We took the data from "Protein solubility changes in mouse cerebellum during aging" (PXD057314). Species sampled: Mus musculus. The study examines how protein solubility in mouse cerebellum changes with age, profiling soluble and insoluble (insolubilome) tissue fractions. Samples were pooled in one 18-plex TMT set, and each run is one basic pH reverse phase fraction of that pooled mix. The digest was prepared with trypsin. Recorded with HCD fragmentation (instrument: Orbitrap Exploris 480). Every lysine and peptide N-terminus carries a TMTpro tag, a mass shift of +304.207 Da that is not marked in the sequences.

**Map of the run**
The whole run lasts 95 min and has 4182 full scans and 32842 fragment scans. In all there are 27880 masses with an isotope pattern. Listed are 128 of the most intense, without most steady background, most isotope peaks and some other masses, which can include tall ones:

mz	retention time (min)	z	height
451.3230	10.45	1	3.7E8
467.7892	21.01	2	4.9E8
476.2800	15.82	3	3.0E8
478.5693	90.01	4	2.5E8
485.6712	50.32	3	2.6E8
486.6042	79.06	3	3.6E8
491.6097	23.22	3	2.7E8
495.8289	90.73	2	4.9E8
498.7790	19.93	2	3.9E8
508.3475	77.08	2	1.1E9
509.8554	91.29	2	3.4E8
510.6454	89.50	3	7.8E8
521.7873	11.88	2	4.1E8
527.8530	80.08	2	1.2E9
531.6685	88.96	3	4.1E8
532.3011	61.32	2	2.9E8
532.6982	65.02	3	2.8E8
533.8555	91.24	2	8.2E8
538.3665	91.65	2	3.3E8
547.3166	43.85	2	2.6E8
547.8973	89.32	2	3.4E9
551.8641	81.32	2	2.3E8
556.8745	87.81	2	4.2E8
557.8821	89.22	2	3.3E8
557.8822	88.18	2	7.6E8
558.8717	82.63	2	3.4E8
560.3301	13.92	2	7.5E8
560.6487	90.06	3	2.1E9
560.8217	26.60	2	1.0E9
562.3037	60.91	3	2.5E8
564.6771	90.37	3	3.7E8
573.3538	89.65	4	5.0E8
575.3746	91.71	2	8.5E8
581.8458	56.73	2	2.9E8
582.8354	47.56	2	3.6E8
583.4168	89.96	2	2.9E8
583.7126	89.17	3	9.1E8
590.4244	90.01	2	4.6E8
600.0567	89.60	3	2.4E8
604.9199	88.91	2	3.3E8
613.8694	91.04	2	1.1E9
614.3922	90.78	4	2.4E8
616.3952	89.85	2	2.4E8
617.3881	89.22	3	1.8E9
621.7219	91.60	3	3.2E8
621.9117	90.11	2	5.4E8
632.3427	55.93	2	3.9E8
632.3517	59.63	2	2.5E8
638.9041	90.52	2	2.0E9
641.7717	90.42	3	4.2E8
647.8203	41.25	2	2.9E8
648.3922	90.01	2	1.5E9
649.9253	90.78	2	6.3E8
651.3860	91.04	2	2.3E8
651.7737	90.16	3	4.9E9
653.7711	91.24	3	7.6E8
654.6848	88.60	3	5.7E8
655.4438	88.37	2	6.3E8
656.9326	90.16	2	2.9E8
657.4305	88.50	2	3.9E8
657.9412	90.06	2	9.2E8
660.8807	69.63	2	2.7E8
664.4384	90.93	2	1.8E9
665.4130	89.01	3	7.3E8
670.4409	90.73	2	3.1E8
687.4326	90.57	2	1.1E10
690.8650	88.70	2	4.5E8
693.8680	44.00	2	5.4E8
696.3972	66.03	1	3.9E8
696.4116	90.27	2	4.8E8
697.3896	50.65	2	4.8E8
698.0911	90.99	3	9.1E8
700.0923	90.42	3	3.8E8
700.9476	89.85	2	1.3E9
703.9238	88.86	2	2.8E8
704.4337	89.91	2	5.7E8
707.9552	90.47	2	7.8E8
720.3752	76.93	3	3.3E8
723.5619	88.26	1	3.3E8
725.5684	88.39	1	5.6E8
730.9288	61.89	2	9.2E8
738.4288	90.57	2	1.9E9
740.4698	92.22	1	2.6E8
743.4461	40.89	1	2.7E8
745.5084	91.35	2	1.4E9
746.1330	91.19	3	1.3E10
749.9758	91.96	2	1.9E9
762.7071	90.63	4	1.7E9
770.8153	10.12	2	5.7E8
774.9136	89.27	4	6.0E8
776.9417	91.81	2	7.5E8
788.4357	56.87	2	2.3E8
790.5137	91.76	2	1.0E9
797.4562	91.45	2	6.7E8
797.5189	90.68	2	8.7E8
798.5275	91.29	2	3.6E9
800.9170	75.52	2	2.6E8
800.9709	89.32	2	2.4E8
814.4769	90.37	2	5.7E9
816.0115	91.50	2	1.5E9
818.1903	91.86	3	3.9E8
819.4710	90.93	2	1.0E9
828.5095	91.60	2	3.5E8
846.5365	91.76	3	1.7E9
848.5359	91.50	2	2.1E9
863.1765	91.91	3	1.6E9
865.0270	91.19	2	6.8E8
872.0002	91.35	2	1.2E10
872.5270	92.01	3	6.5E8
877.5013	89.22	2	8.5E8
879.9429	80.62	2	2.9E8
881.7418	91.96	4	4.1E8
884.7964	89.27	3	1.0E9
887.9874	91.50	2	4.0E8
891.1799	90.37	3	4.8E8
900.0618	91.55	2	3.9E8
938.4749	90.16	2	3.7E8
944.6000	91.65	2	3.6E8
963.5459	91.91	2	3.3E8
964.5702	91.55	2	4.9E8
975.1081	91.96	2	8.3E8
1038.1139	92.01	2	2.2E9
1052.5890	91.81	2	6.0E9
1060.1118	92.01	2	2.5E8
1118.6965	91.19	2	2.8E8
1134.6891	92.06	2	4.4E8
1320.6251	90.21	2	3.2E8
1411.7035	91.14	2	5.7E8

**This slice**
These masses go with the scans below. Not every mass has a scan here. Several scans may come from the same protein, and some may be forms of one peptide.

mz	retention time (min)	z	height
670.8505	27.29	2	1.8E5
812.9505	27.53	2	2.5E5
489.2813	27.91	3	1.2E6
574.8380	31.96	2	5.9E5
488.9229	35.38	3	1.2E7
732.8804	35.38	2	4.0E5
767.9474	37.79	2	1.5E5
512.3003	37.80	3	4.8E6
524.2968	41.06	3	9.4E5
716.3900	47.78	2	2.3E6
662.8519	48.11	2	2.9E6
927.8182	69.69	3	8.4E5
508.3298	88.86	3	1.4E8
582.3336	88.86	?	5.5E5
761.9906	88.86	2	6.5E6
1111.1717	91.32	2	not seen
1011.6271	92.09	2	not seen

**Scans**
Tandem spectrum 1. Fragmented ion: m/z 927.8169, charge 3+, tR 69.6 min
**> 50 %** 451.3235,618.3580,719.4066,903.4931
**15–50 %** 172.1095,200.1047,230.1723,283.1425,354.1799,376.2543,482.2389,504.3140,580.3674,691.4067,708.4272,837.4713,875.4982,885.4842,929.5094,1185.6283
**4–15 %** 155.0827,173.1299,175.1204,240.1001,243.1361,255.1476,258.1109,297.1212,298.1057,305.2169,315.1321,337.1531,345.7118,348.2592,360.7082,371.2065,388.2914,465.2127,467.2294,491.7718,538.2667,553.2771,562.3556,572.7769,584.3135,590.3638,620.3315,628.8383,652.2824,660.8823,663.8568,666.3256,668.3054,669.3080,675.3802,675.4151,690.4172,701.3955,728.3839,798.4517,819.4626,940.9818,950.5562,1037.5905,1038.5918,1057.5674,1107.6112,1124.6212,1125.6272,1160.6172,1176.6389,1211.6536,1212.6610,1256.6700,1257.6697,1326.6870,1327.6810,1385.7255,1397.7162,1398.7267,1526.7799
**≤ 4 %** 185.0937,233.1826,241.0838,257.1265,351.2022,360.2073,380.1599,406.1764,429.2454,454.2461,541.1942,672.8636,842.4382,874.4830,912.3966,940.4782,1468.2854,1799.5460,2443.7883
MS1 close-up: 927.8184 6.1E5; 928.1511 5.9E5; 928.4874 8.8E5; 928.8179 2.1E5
Suggested sequence: AQNTPSPGQAQADSSSLEQEK
Confidence in the match: very high
Protein: Myotubularin-related protein 5 (Sbf1, Q6ZPE2)
Interpreted peaks: 155.0827 (int PG) | 172.1095 (int QA-CO) | 185.0937 (int PS) | 200.1047 (int QA) | 240.1001 (int EQ-H2O) | 243.1361 (int LE) | 257.1265 (int GQA) | 258.1109 (int EQ) | 283.1425 (int PGQ) | 305.2169 (cleaved tag) | 315.1321 (int QAD) | 345.7118 (y3-H2O^2+) | 348.2592 (a1) | 354.1799 (int PGQA) | 376.2543 (b1) | 451.3235 (y1) | 467.2294 (int PSPGQ) | 482.2389 (int PGQAQ) | 504.3140 (b2) | 538.2667 (int PSPGQA) | 553.2771 (int PGQAQA) | 562.3556 (y2-H2O) | 580.3674 (y2) | 590.3638 (a3) | 618.3580 (b3) | 690.4172 (y3-H2O) | 691.4067 (y3-NH3) | 701.3955 (b4-H2O) | 708.4272 (y3) | 719.4066 (b4) | 798.4517 (b5-H2O) | 819.4626 (y4-H2O) | 837.4713 (y4) | 875.4982 (a6) | 885.4842 (b6-H2O) | 903.4931 (b6) | 950.5562 (y5) | 1037.5905 (y6) | 1038.5918 (y6 isotope) | 1057.5674 (b8) | 1124.6212 (y7) | 1125.6272 (y7 isotope) | 1185.6283 (b9) | 1211.6536 (y8) | 1212.6610 (y8 isotope) | 1256.6700 (b10) | 1257.6697 (b10 isotope) | 1326.6870 (y9) | 1327.6810 (y9 isotope) | 1397.7162 (y10) | 1398.7267 (y10 isotope)

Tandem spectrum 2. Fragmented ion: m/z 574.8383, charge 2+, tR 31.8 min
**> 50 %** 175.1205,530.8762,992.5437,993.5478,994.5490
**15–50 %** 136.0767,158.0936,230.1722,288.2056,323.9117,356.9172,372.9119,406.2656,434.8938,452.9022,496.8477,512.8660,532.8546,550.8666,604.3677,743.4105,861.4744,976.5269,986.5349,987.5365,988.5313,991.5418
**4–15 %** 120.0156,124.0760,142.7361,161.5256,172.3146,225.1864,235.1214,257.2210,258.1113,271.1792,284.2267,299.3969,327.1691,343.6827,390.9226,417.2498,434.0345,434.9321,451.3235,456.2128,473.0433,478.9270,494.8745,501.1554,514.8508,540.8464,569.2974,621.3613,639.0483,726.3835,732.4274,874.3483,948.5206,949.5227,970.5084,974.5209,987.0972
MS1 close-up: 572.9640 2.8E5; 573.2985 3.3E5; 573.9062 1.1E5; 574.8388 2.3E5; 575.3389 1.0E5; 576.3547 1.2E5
Suggested sequence: TPTQELR
Confidence in the match: high
Protein: Isoform 3 of Patatin-like phospholipase domain-containing protein 6 (Pnpla6, Q3TRM4-3)
Interpreted peaks: 158.0936 (y1-NH3) | 175.1205 (y1) | 271.1792 (y2-NH3) | 288.2056 (y2) | 327.1691 (int PTQ) | 406.2656 (b1) | 417.2498 (y3) | 456.2128 (int PTQE) | 569.2974 (int PTQEL) | 604.3677 (b3) | 726.3835 (y6-NH3) | 732.4274 (b4) | 743.4105 (y6) | 861.4744 (b5)

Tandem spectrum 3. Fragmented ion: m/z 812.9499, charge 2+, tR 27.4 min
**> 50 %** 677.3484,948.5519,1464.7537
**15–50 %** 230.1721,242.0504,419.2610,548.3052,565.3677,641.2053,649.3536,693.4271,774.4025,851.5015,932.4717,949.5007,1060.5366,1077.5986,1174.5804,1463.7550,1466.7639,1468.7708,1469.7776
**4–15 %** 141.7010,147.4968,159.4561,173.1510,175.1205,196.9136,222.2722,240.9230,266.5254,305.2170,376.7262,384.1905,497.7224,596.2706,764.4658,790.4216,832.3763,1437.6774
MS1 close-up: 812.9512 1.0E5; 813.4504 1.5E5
Suggested sequence: NEEPSAQGGK
Confidence in the match: very high
Protein: Cytospin-B (Specc1, Q5SXY1)
Interpreted peaks: 305.2170 (cleaved tag) | 384.1905 (int PSAQ) | 419.2610 (b1) | 548.3052 (b2) | 565.3677 (y3) | 649.3536 (a3) | 677.3484 (b3) | 693.4271 (y4) | 764.4658 (y5) | 774.4025 (b4) | 851.5015 (y6) | 932.4717 (b6) | 948.5519 (y7) | 1060.5366 (b7) | 1077.5986 (y8) | 1174.5804 (b9)

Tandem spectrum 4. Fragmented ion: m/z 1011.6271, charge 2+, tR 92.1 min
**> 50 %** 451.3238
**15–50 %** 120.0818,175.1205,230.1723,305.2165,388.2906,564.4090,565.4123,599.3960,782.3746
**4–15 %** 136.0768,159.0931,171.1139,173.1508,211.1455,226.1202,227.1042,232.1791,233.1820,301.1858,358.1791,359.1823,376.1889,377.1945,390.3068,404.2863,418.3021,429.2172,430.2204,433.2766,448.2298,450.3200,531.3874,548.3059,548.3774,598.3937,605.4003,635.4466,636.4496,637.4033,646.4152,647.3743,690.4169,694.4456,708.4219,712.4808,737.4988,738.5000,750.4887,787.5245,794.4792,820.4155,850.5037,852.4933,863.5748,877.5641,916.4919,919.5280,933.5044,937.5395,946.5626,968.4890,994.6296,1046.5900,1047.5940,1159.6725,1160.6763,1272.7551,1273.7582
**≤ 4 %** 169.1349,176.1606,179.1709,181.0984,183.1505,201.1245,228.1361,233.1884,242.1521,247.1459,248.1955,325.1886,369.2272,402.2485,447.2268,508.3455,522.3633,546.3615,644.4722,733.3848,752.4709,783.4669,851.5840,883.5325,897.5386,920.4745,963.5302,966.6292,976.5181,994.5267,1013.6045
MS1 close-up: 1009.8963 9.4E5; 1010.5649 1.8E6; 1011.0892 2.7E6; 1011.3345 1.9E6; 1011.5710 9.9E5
Suggested sequence: QDANSLLILLWK
Confidence in the match: very high
Protein: Delta and Notch-like epidermal growth factor-related receptor (Dner, Q8JZM4)
Interpreted peaks: 159.0931 (imm. W) | 305.2165 (cleaved tag) | 433.2766 (b1) | 451.3238 (y1) | 548.3059 (b2) | 637.4033 (y2) | 733.3848 (b4) | 750.4887 (y3) | 820.4155 (b5) | 863.5748 (y4) | 933.5044 (b6) | 1046.5900 (b7) | 1047.5940 (b7 isotope) | 1159.6725 (b8) | 1272.7551 (b9) | 1273.7582 (b9 isotope)

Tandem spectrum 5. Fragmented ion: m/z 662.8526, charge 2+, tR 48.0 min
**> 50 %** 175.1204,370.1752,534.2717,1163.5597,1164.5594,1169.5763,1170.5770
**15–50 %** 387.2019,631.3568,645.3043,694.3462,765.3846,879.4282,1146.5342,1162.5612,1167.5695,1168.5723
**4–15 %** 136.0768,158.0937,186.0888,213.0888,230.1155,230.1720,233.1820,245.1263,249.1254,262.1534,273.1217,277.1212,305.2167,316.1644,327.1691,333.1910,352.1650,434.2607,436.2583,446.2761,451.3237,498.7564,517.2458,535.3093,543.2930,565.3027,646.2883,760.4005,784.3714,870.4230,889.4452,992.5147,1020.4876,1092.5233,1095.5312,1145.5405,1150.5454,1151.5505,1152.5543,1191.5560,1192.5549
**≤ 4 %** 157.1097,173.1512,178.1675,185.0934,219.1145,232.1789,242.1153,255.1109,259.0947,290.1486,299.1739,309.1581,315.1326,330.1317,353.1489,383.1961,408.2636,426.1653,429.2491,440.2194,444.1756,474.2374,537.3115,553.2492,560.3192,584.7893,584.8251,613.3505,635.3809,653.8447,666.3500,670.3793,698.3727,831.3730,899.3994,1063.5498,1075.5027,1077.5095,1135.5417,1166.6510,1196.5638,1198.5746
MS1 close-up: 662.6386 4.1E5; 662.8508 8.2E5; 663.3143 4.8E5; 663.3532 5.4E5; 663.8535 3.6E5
Suggested sequence: MEEANLASR
Confidence in the match: very high
Protein: Splicing factor, arginine/serine-rich 19 (Scaf1, Q5U4C3)
Interpreted peaks: 157.1097 (y1-H2O) | 158.0937 (y1-NH3) | 175.1204 (y1) | 245.1263 (y2-NH3) | 262.1534 (y2) | 299.1739 (int ANL) | 305.2167 (cleaved tag) | 315.1326 (int EAN) | 316.1644 (y3-NH3) | 330.1317 (int EEA) | 333.1910 (y3) | 408.2636 (a1) | 429.2491 (y4-NH3) | 436.2583 (b1) | 444.1756 (int EEAN) | 446.2761 (y4) | 537.3115 (a2) | 543.2930 (y5-NH3) | 560.3192 (y5) | 565.3027 (b2) | 613.3505 (y6-H2O) | 631.3568 (y6) | 653.8447 (p-H2O^2+) | 666.3500 (a3) | 694.3462 (b3) | 760.4005 (y7) | 765.3846 (b4) | 879.4282 (b5) | 889.4452 (y8) | 992.5147 (b6) | 1063.5498 (b7)

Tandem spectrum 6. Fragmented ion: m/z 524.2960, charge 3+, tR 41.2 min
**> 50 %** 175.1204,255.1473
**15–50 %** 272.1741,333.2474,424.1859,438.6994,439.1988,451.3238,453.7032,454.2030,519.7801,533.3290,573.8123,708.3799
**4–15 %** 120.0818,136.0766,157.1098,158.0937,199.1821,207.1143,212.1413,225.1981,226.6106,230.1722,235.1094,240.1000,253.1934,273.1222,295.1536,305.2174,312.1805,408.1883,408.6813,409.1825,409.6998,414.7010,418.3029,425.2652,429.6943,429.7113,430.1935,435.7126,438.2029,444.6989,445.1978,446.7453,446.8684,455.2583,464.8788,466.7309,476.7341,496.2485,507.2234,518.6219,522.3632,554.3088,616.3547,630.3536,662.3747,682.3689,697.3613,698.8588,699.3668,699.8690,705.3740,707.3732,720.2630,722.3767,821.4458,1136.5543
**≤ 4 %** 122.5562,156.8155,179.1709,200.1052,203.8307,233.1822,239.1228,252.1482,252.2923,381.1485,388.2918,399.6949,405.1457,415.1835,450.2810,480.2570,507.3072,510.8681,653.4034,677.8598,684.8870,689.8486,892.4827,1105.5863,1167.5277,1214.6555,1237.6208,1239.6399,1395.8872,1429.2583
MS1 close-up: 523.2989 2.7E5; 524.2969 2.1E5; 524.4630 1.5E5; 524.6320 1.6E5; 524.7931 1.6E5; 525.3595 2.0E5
Suggested sequence: IDEARQELHR
Confidence in the match: very high
Protein: ADP-ribosylation factor 6 (Arf6, P62331)
Interpreted peaks: 157.1098 (y1-H2O) | 158.0937 (y1-NH3) | 175.1204 (y1) | 295.1536 (y2-NH3) | 305.2174 (cleaved tag) | 312.1805 (y2) | 418.3029 (b1) | 425.2652 (y3) | 446.7453 (y7-NH3^2+) | 455.2583 (y7^2+) | 518.6219 (p-NH3^3+) | 519.7801 (y8^2+) | 533.3290 (b2) | 554.3088 (y4) | 573.8123 (b7^2+) | 630.3536 (b8^2+) | 662.3747 (b3) | 682.3689 (y5) | 821.4458 (y6-NH3) | 892.4827 (y7-NH3) | 1136.5543 (y9-NH3)

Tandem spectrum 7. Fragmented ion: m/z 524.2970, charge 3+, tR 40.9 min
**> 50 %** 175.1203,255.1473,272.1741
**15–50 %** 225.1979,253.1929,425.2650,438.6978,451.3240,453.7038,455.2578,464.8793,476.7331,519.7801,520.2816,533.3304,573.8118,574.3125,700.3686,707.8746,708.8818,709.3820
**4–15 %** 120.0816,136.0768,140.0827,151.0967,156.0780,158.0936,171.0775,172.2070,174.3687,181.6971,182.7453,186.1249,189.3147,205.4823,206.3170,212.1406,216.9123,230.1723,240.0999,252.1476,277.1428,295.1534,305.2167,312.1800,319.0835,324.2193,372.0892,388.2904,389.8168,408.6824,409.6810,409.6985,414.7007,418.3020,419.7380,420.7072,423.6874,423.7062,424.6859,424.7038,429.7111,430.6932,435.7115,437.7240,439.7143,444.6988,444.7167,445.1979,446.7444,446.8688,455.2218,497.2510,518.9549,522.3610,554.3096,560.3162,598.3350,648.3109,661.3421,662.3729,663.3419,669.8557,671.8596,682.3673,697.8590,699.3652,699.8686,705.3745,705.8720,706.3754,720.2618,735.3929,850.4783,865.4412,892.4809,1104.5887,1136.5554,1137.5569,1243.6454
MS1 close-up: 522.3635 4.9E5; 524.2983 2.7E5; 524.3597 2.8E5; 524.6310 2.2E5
Same precursor as scan 6 and at about the same time. The peaks in common include scan 6's b7^2+, y1, y2, y3, y4, y5, y7^2+ and y8^2+.
Suggested sequence: IDEARQELHR
Confidence in the match: very high
Protein: ADP-ribosylation factor 6 (Arf6, P62331)
Interpreted peaks: 158.0936 (y1-NH3) | 175.1203 (y1) | 295.1534 (y2-NH3) | 305.2167 (cleaved tag) | 312.1800 (y2) | 418.3020 (b1) | 419.7380 (y6^2+) | 425.2650 (y3) | 446.7444 (y7-NH3^2+) | 455.2578 (y7^2+) | 519.7801 (y8^2+) | 533.3304 (b2) | 554.3096 (y4) | 573.8118 (b7^2+) | 574.3125 (b7^2+ isotope) | 662.3729 (b3) | 682.3673 (y5) | 892.4809 (y7-NH3) | 1136.5554 (y9-NH3)

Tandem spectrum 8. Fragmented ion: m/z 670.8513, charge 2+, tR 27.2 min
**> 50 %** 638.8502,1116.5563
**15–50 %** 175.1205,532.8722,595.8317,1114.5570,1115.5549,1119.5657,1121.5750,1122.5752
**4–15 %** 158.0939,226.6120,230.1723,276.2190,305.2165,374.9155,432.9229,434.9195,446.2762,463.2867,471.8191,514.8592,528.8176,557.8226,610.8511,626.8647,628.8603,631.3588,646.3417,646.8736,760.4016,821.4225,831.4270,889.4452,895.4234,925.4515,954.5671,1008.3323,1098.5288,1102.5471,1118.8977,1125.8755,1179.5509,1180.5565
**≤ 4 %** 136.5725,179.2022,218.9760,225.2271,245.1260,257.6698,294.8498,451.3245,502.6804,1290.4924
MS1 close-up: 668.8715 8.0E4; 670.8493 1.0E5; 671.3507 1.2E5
Compared with scan 5, this peptide measures about 16.00 Da heavier. The peaks in common include scan 5's y1, y4, y6, y7 and y8. Shifted by that mass: scan 5's b5 to 895.4234.
Suggested sequence: M[Oxidation]EEANLASR
Confidence in the match: high
Protein: Splicing factor, arginine/serine-rich 19 (Scaf1, Q5U4C3)
Interpreted peaks: 158.0939 (y1-NH3) | 175.1205 (y1) | 245.1260 (y2-NH3) | 305.2165 (cleaved tag) | 446.2762 (y4) | 631.3588 (y6) | 638.8502 (p-CH4SO^2+) | 646.3417 (b3-CH4SO) | 760.4016 (y7) | 831.4270 (b5-CH4SO) | 889.4452 (y8) | 895.4234 (b5)

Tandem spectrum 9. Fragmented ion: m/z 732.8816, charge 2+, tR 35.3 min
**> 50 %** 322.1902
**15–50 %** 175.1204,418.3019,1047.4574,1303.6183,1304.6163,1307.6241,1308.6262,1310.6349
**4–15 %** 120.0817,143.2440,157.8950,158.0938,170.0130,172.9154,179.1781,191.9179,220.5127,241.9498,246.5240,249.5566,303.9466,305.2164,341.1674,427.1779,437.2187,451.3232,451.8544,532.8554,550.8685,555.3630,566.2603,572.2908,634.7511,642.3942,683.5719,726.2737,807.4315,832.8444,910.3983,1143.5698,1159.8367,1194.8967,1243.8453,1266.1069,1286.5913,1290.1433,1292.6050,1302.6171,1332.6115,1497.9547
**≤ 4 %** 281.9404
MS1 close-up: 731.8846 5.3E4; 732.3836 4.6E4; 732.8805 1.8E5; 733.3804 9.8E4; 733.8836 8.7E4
Suggested sequence: LHSQEEDFR
Confidence in the match: very high
Protein: GRIP1-associated protein 1 (Gripap1, Q8VD04)
Interpreted peaks: 120.0817 (imm. F) | 158.0938 (y1-NH3) | 175.1204 (y1) | 305.2164 (cleaved tag) | 322.1902 (y2) | 418.3019 (b1) | 437.2187 (y3) | 555.3630 (b2) | 566.2603 (y4) | 572.2908 (b7^2+) | 642.3942 (b3) | 910.3983 (y7) | 1047.4574 (y8) | 1143.5698 (b7)

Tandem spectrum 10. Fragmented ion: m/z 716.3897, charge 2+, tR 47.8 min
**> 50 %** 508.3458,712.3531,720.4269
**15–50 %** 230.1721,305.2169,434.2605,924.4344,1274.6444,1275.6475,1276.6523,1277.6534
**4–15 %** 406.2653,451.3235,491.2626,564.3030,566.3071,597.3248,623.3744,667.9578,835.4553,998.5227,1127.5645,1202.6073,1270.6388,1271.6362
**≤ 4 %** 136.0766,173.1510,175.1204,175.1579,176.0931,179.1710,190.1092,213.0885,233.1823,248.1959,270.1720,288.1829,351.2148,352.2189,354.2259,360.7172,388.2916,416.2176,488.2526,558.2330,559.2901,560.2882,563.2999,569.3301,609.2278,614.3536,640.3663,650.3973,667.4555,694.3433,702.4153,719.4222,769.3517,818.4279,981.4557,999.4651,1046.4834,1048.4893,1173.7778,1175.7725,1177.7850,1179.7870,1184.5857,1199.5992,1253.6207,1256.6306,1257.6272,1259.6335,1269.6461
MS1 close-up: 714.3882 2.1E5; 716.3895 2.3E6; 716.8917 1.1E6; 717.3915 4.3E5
Suggested sequence: EYDPDGK
Confidence in the match: very high
Protein: Ryanodine receptor 2 (Ryr2, E9Q401) (or a close relative)
Interpreted peaks: 136.0766 (imm. Y) | 213.0885 (int DP) | 305.2169 (cleaved tag) | 360.7172 (y4^2+) | 406.2653 (a1) | 434.2605 (b1) | 451.3235 (y1) | 508.3458 (y2) | 569.3301 (a2) | 597.3248 (b2) | 623.3744 (y3) | 694.3433 (b3-H2O) | 702.4153 (y4-H2O) | 712.3531 (b3) | 720.4269 (y4) | 818.4279 (y5-NH3) | 835.4553 (y5) | 924.4344 (b5) | 981.4557 (b6) | 998.5227 (y6)

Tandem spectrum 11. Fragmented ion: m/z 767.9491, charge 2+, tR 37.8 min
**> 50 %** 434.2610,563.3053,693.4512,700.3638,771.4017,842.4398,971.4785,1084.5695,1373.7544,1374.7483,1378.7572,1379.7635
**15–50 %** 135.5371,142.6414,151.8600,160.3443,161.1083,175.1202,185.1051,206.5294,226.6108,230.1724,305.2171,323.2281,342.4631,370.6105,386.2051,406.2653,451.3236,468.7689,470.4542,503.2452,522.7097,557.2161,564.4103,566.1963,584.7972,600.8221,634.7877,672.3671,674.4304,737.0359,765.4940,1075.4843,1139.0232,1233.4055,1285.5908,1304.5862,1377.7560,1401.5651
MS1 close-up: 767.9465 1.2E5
Suggested sequence: EEHAAELK
Confidence in the match: very high
Protein: GRIP1-associated protein 1 (Gripap1, Q8VD04)
Interpreted peaks: 305.2171 (cleaved tag) | 386.2051 (b4^2+) | 406.2653 (a1) | 434.2610 (b1) | 451.3236 (y1) | 563.3053 (b2) | 564.4103 (y2) | 672.3671 (a3) | 693.4512 (y3) | 700.3638 (b3) | 771.4017 (b4) | 842.4398 (b5) | 971.4785 (b6) | 1084.5695 (b7)

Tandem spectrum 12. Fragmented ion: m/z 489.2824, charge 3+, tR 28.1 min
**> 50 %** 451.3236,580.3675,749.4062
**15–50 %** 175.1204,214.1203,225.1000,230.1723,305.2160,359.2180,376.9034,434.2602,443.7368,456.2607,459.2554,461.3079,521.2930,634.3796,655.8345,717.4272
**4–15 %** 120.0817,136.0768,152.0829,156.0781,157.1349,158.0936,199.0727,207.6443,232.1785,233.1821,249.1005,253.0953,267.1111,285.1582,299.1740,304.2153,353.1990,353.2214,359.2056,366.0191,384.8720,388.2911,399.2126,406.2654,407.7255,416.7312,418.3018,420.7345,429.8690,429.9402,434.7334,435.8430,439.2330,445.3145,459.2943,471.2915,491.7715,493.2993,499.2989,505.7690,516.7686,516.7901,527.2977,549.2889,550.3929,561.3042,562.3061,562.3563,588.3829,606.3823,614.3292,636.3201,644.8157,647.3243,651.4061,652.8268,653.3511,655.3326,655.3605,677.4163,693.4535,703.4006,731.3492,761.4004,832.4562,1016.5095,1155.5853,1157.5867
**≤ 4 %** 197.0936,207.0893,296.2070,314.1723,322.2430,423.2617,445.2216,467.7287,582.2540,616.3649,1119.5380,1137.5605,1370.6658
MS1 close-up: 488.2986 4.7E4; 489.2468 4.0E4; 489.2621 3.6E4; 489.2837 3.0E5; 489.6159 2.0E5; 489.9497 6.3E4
Suggested sequence: ESIDHEK
Confidence in the match: very high
Protein: Ribosomal protein S6 kinase alpha-3 (Rps6ka3, P18654)
Interpreted peaks: 225.1000 (int DH-CO) | 249.1005 (int HE-H2O) | 253.0953 (int DH) | 267.1111 (int HE) | 305.2160 (cleaved tag) | 359.2180 (y3^2+) | 406.2654 (a1) | 407.7255 (y4-H2O^2+) | 416.7312 (y4^2+) | 434.2602 (b1) | 434.7334 (b5-H2O^2+) | 443.7368 (b5^2+) | 451.3236 (y1) | 493.2993 (a2) | 516.7901 (y6^2+) | 521.2930 (b2) | 562.3563 (y2-H2O) | 580.3675 (y2) | 606.3823 (a3) | 616.3649 (b3-H2O) | 634.3796 (b3) | 717.4272 (y3) | 749.4062 (b4) | 832.4562 (y4)

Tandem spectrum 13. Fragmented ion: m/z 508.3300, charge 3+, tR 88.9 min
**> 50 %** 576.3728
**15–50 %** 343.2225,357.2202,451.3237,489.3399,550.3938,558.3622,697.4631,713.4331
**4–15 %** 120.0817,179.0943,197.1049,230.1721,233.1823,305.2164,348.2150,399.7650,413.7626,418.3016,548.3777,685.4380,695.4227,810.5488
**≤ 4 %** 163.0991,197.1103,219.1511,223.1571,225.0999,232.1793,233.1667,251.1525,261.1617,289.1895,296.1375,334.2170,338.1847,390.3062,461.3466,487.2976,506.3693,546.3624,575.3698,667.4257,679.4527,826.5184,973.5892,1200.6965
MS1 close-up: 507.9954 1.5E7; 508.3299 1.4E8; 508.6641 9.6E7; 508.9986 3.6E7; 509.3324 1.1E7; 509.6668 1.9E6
Suggested sequence: LASHIFVK
Confidence in the match: very high
Protein: Tight junction protein 1 (Tjp1, P39447)
Interpreted peaks: 120.0817 (imm. F) | 197.1049 (int SH-CO) | 223.1571 (int HI-CO) | 225.0999 (int SH) | 233.1667 (int IF-CO) | 251.1525 (int HI) | 261.1617 (int IF) | 296.1375 (int ASH) | 305.2164 (cleaved tag) | 338.1847 (int SHI) | 348.2150 (b4-H2O^2+) | 357.2202 (b4^2+) | 390.3062 (a1) | 413.7626 (b5^2+) | 418.3016 (b1) | 451.3237 (y1) | 461.3466 (a2) | 487.2976 (b6^2+) | 489.3399 (b2) | 548.3777 (a3) | 550.3938 (y2) | 558.3622 (b3-H2O) | 576.3728 (b3) | 679.4527 (y3-H2O) | 685.4380 (a4) | 695.4227 (b4-H2O) | 697.4631 (y3) | 713.4331 (b4) | 810.5488 (y4) | 826.5184 (b5) | 973.5892 (b6)

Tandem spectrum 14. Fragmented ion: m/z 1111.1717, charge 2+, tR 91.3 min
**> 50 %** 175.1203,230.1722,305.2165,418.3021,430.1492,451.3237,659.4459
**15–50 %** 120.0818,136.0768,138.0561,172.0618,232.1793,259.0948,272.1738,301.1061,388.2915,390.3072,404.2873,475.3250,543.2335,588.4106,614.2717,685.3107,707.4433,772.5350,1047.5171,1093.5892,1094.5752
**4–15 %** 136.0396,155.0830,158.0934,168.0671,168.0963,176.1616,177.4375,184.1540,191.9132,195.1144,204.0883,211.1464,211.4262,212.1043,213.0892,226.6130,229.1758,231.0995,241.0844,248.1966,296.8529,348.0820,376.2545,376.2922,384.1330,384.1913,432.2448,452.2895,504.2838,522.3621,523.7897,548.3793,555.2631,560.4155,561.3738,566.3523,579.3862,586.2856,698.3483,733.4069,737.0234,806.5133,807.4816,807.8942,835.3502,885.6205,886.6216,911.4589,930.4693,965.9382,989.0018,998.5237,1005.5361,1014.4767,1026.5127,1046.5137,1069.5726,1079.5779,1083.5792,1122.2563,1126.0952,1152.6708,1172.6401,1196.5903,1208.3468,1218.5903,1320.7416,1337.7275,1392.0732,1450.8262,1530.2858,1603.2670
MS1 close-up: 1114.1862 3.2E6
Suggested sequence: LGIAILNGGNSTVQQK
Confidence in the match: very high
Protein: Ryanodine receptor 2 (Ryr2, E9Q401)
Interpreted peaks: 305.2165 (cleaved tag) | 390.3072 (a1) | 418.3021 (b1) | 451.3237 (y1) | 475.3250 (b2) | 560.4155 (a3) | 561.3738 (y2-H2O) | 579.3862 (y2) | 588.4106 (b3) | 659.4459 (b4) | 707.4433 (y3) | 772.5350 (b5) | 806.5133 (y4) | 885.6205 (b6)

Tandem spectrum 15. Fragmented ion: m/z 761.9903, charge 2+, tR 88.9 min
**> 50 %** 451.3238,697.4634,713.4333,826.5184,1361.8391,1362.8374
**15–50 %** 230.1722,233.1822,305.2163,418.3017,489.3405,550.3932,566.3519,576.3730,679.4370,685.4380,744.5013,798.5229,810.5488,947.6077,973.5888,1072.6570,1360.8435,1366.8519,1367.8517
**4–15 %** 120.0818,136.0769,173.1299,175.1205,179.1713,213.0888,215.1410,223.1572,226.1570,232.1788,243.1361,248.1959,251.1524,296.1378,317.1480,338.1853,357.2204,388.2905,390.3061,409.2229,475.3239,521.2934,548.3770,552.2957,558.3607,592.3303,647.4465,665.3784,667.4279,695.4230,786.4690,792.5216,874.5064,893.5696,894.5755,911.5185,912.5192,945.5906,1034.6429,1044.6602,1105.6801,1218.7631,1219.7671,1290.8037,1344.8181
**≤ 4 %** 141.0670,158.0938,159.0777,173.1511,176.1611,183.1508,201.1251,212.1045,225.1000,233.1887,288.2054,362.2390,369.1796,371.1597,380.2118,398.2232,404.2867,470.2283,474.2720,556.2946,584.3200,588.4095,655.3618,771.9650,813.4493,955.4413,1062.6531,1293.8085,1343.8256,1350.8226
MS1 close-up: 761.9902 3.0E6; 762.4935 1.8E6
The same neutral mass as scan 13, in a different charge state and at about the same time. The peaks in common include that scan's b4, b4^2+, b5, b6, y1, y2, y3 and y4.
Suggested sequence: LASHIFVK
Confidence in the match: very high
Protein: Tight junction protein 1 (Tjp1, P39447)
Interpreted peaks: 120.0818 (imm. F) | 141.0670 (int AS-H2O) | 159.0777 (int AS) | 223.1572 (int HI-CO) | 225.1000 (int SH) | 251.1524 (int HI) | 296.1378 (int ASH) | 305.2163 (cleaved tag) | 338.1853 (int SHI) | 357.2204 (b4^2+) | 390.3061 (a1) | 398.2232 (int HIF) | 409.2229 (int ASHI) | 418.3017 (b1) | 451.3238 (y1) | 489.3405 (b2) | 548.3770 (a3) | 550.3932 (y2) | 558.3607 (b3-H2O) | 576.3730 (b3) | 685.4380 (a4) | 695.4230 (b4-H2O) | 697.4634 (y3) | 713.4333 (b4) | 798.5229 (a5) | 810.5488 (y4) | 826.5184 (b5) | 945.5906 (a6) | 947.6077 (y5) | 973.5888 (b6) | 1034.6429 (y6) | 1044.6602 (a7) | 1072.6570 (b7) | 1105.6801 (y7)

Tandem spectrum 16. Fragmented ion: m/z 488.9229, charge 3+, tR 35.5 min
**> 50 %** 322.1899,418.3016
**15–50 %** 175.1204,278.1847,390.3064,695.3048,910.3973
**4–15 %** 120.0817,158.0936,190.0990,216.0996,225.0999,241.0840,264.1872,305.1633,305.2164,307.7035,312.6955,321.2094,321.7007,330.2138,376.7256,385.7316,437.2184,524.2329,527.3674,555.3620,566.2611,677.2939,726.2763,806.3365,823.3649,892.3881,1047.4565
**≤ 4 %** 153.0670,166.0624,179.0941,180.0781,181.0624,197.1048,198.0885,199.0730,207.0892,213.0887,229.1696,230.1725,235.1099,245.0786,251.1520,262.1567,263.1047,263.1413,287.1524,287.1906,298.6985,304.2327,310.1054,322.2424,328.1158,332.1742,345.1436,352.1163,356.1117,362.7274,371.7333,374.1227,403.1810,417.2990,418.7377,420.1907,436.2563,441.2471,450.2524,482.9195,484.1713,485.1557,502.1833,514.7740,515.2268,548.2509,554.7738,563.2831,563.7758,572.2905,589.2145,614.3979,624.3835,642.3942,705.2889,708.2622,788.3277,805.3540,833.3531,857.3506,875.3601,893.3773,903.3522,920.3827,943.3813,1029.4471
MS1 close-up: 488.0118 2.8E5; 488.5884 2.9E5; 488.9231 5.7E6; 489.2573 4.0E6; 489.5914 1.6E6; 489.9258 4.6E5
The same neutral mass as scan 9, at another charge and at about the same time. The peaks in common include scan 9's b3, b7^2+, y1, y2, y3, y4, y7 and y8.
Suggested sequence: LHSQEEDFR
Confidence in the match: very high
Protein: GRIP1-associated protein 1 (Gripap1, Q8VD04)
Interpreted peaks: 120.0817 (imm. F) | 158.0936 (y1-NH3) | 175.1204 (y1) | 197.1048 (int HS-CO) | 198.0885 (int SQ-H2O) | 207.0892 (int HS-H2O) | 216.0996 (int SQ) | 225.0999 (int HS) | 235.1099 (int DF-CO) | 245.0786 (int ED) | 263.1047 (int DF) | 278.1847 (b2^2+) | 305.1633 (y2-NH3) | 305.2164 (cleaved tag) | 312.6955 (b3-H2O^2+) | 321.7007 (b3^2+) | 322.1899 (y2) | 345.1436 (int SQE) | 356.1117 (int EED-H2O) | 374.1227 (int EED) | 376.7256 (b4-H2O^2+) | 385.7316 (b4^2+) | 390.3064 (a1) | 403.1810 (y6-H2O^2+) | 418.3016 (b1) | 420.1907 (y3-NH3) | 437.2184 (y3) | 441.2471 (b5-H2O^2+) | 450.2524 (b5^2+) | 482.9195 (p-H2O^3+) | 502.1833 (int QEED) | 514.7740 (b6^2+) | 515.2268 (y8-H2O^2+) | 524.2329 (y8^2+) | 527.3674 (a2) | 548.2509 (y4-H2O) | 555.3620 (b2) | 563.2831 (b7-H2O^2+) | 563.7758 (b7-NH3^2+) | 566.2611 (y4) | 572.2905 (b7^2+) | 614.3979 (a3) | 624.3835 (b3-H2O) | 642.3942 (b3) | 677.2939 (y5-H2O) | 695.3048 (y5) | 805.3540 (y6-H2O) | 806.3365 (y6-NH3) | 823.3649 (y6) | 892.3881 (y7-H2O) | 893.3773 (y7-NH3) | 910.3973 (y7) | 1029.4471 (y8-H2O) | 1047.4565 (y8)

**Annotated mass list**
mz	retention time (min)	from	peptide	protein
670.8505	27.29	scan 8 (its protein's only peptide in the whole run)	M[Oxidation]EEANLASR	Scaf1 (rests on one peptide)
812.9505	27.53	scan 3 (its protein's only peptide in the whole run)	NEEPSAQGGK	Specc1 (rests on one peptide)
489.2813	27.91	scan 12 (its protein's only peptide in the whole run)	ESIDHEK	Rps6ka3 (rests on one peptide)
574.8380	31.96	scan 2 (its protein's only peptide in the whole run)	TPTQELR	Pnpla6 (rests on one peptide)
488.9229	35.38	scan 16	LHSQEEDFR	Gripap1
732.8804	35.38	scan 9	LHSQEEDFR	Gripap1
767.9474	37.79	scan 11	EEHAAELK	Gripap1
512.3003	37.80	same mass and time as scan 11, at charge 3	EEHAAELK	Gripap1
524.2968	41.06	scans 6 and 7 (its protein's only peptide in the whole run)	IDEARQELHR	Arf6 (rests on one peptide)
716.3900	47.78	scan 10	EYDPDGK	Ryr2 (or a close relative)
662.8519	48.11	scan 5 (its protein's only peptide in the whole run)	MEEANLASR	Scaf1 (rests on one peptide)
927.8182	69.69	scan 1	AQNTPSPGQAQADSSSLEQEK	Sbf1
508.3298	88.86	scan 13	LASHIFVK	Tjp1
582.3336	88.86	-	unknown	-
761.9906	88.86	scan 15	LASHIFVK	Tjp1
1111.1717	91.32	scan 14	LGIAILNGGNSTVQQK	Ryr2
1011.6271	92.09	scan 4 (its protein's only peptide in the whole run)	QDANSLLILLWK	Dner (rests on one peptide)

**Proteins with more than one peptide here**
- Scans 9, 11 and 16: 2 peptides of GRIP1-associated protein 1 (Gripap1, Q8VD04). These scans cover residues 82-90 and 517-524 of its 806 residues.
- Scans 10 and 14: 2 peptides of Ryanodine receptor 2 (Ryr2, E9Q401). These scans cover residues 3760-3775 and 4033-4039 of its 4966 residues. 1 of the peptides could also come from a close relative.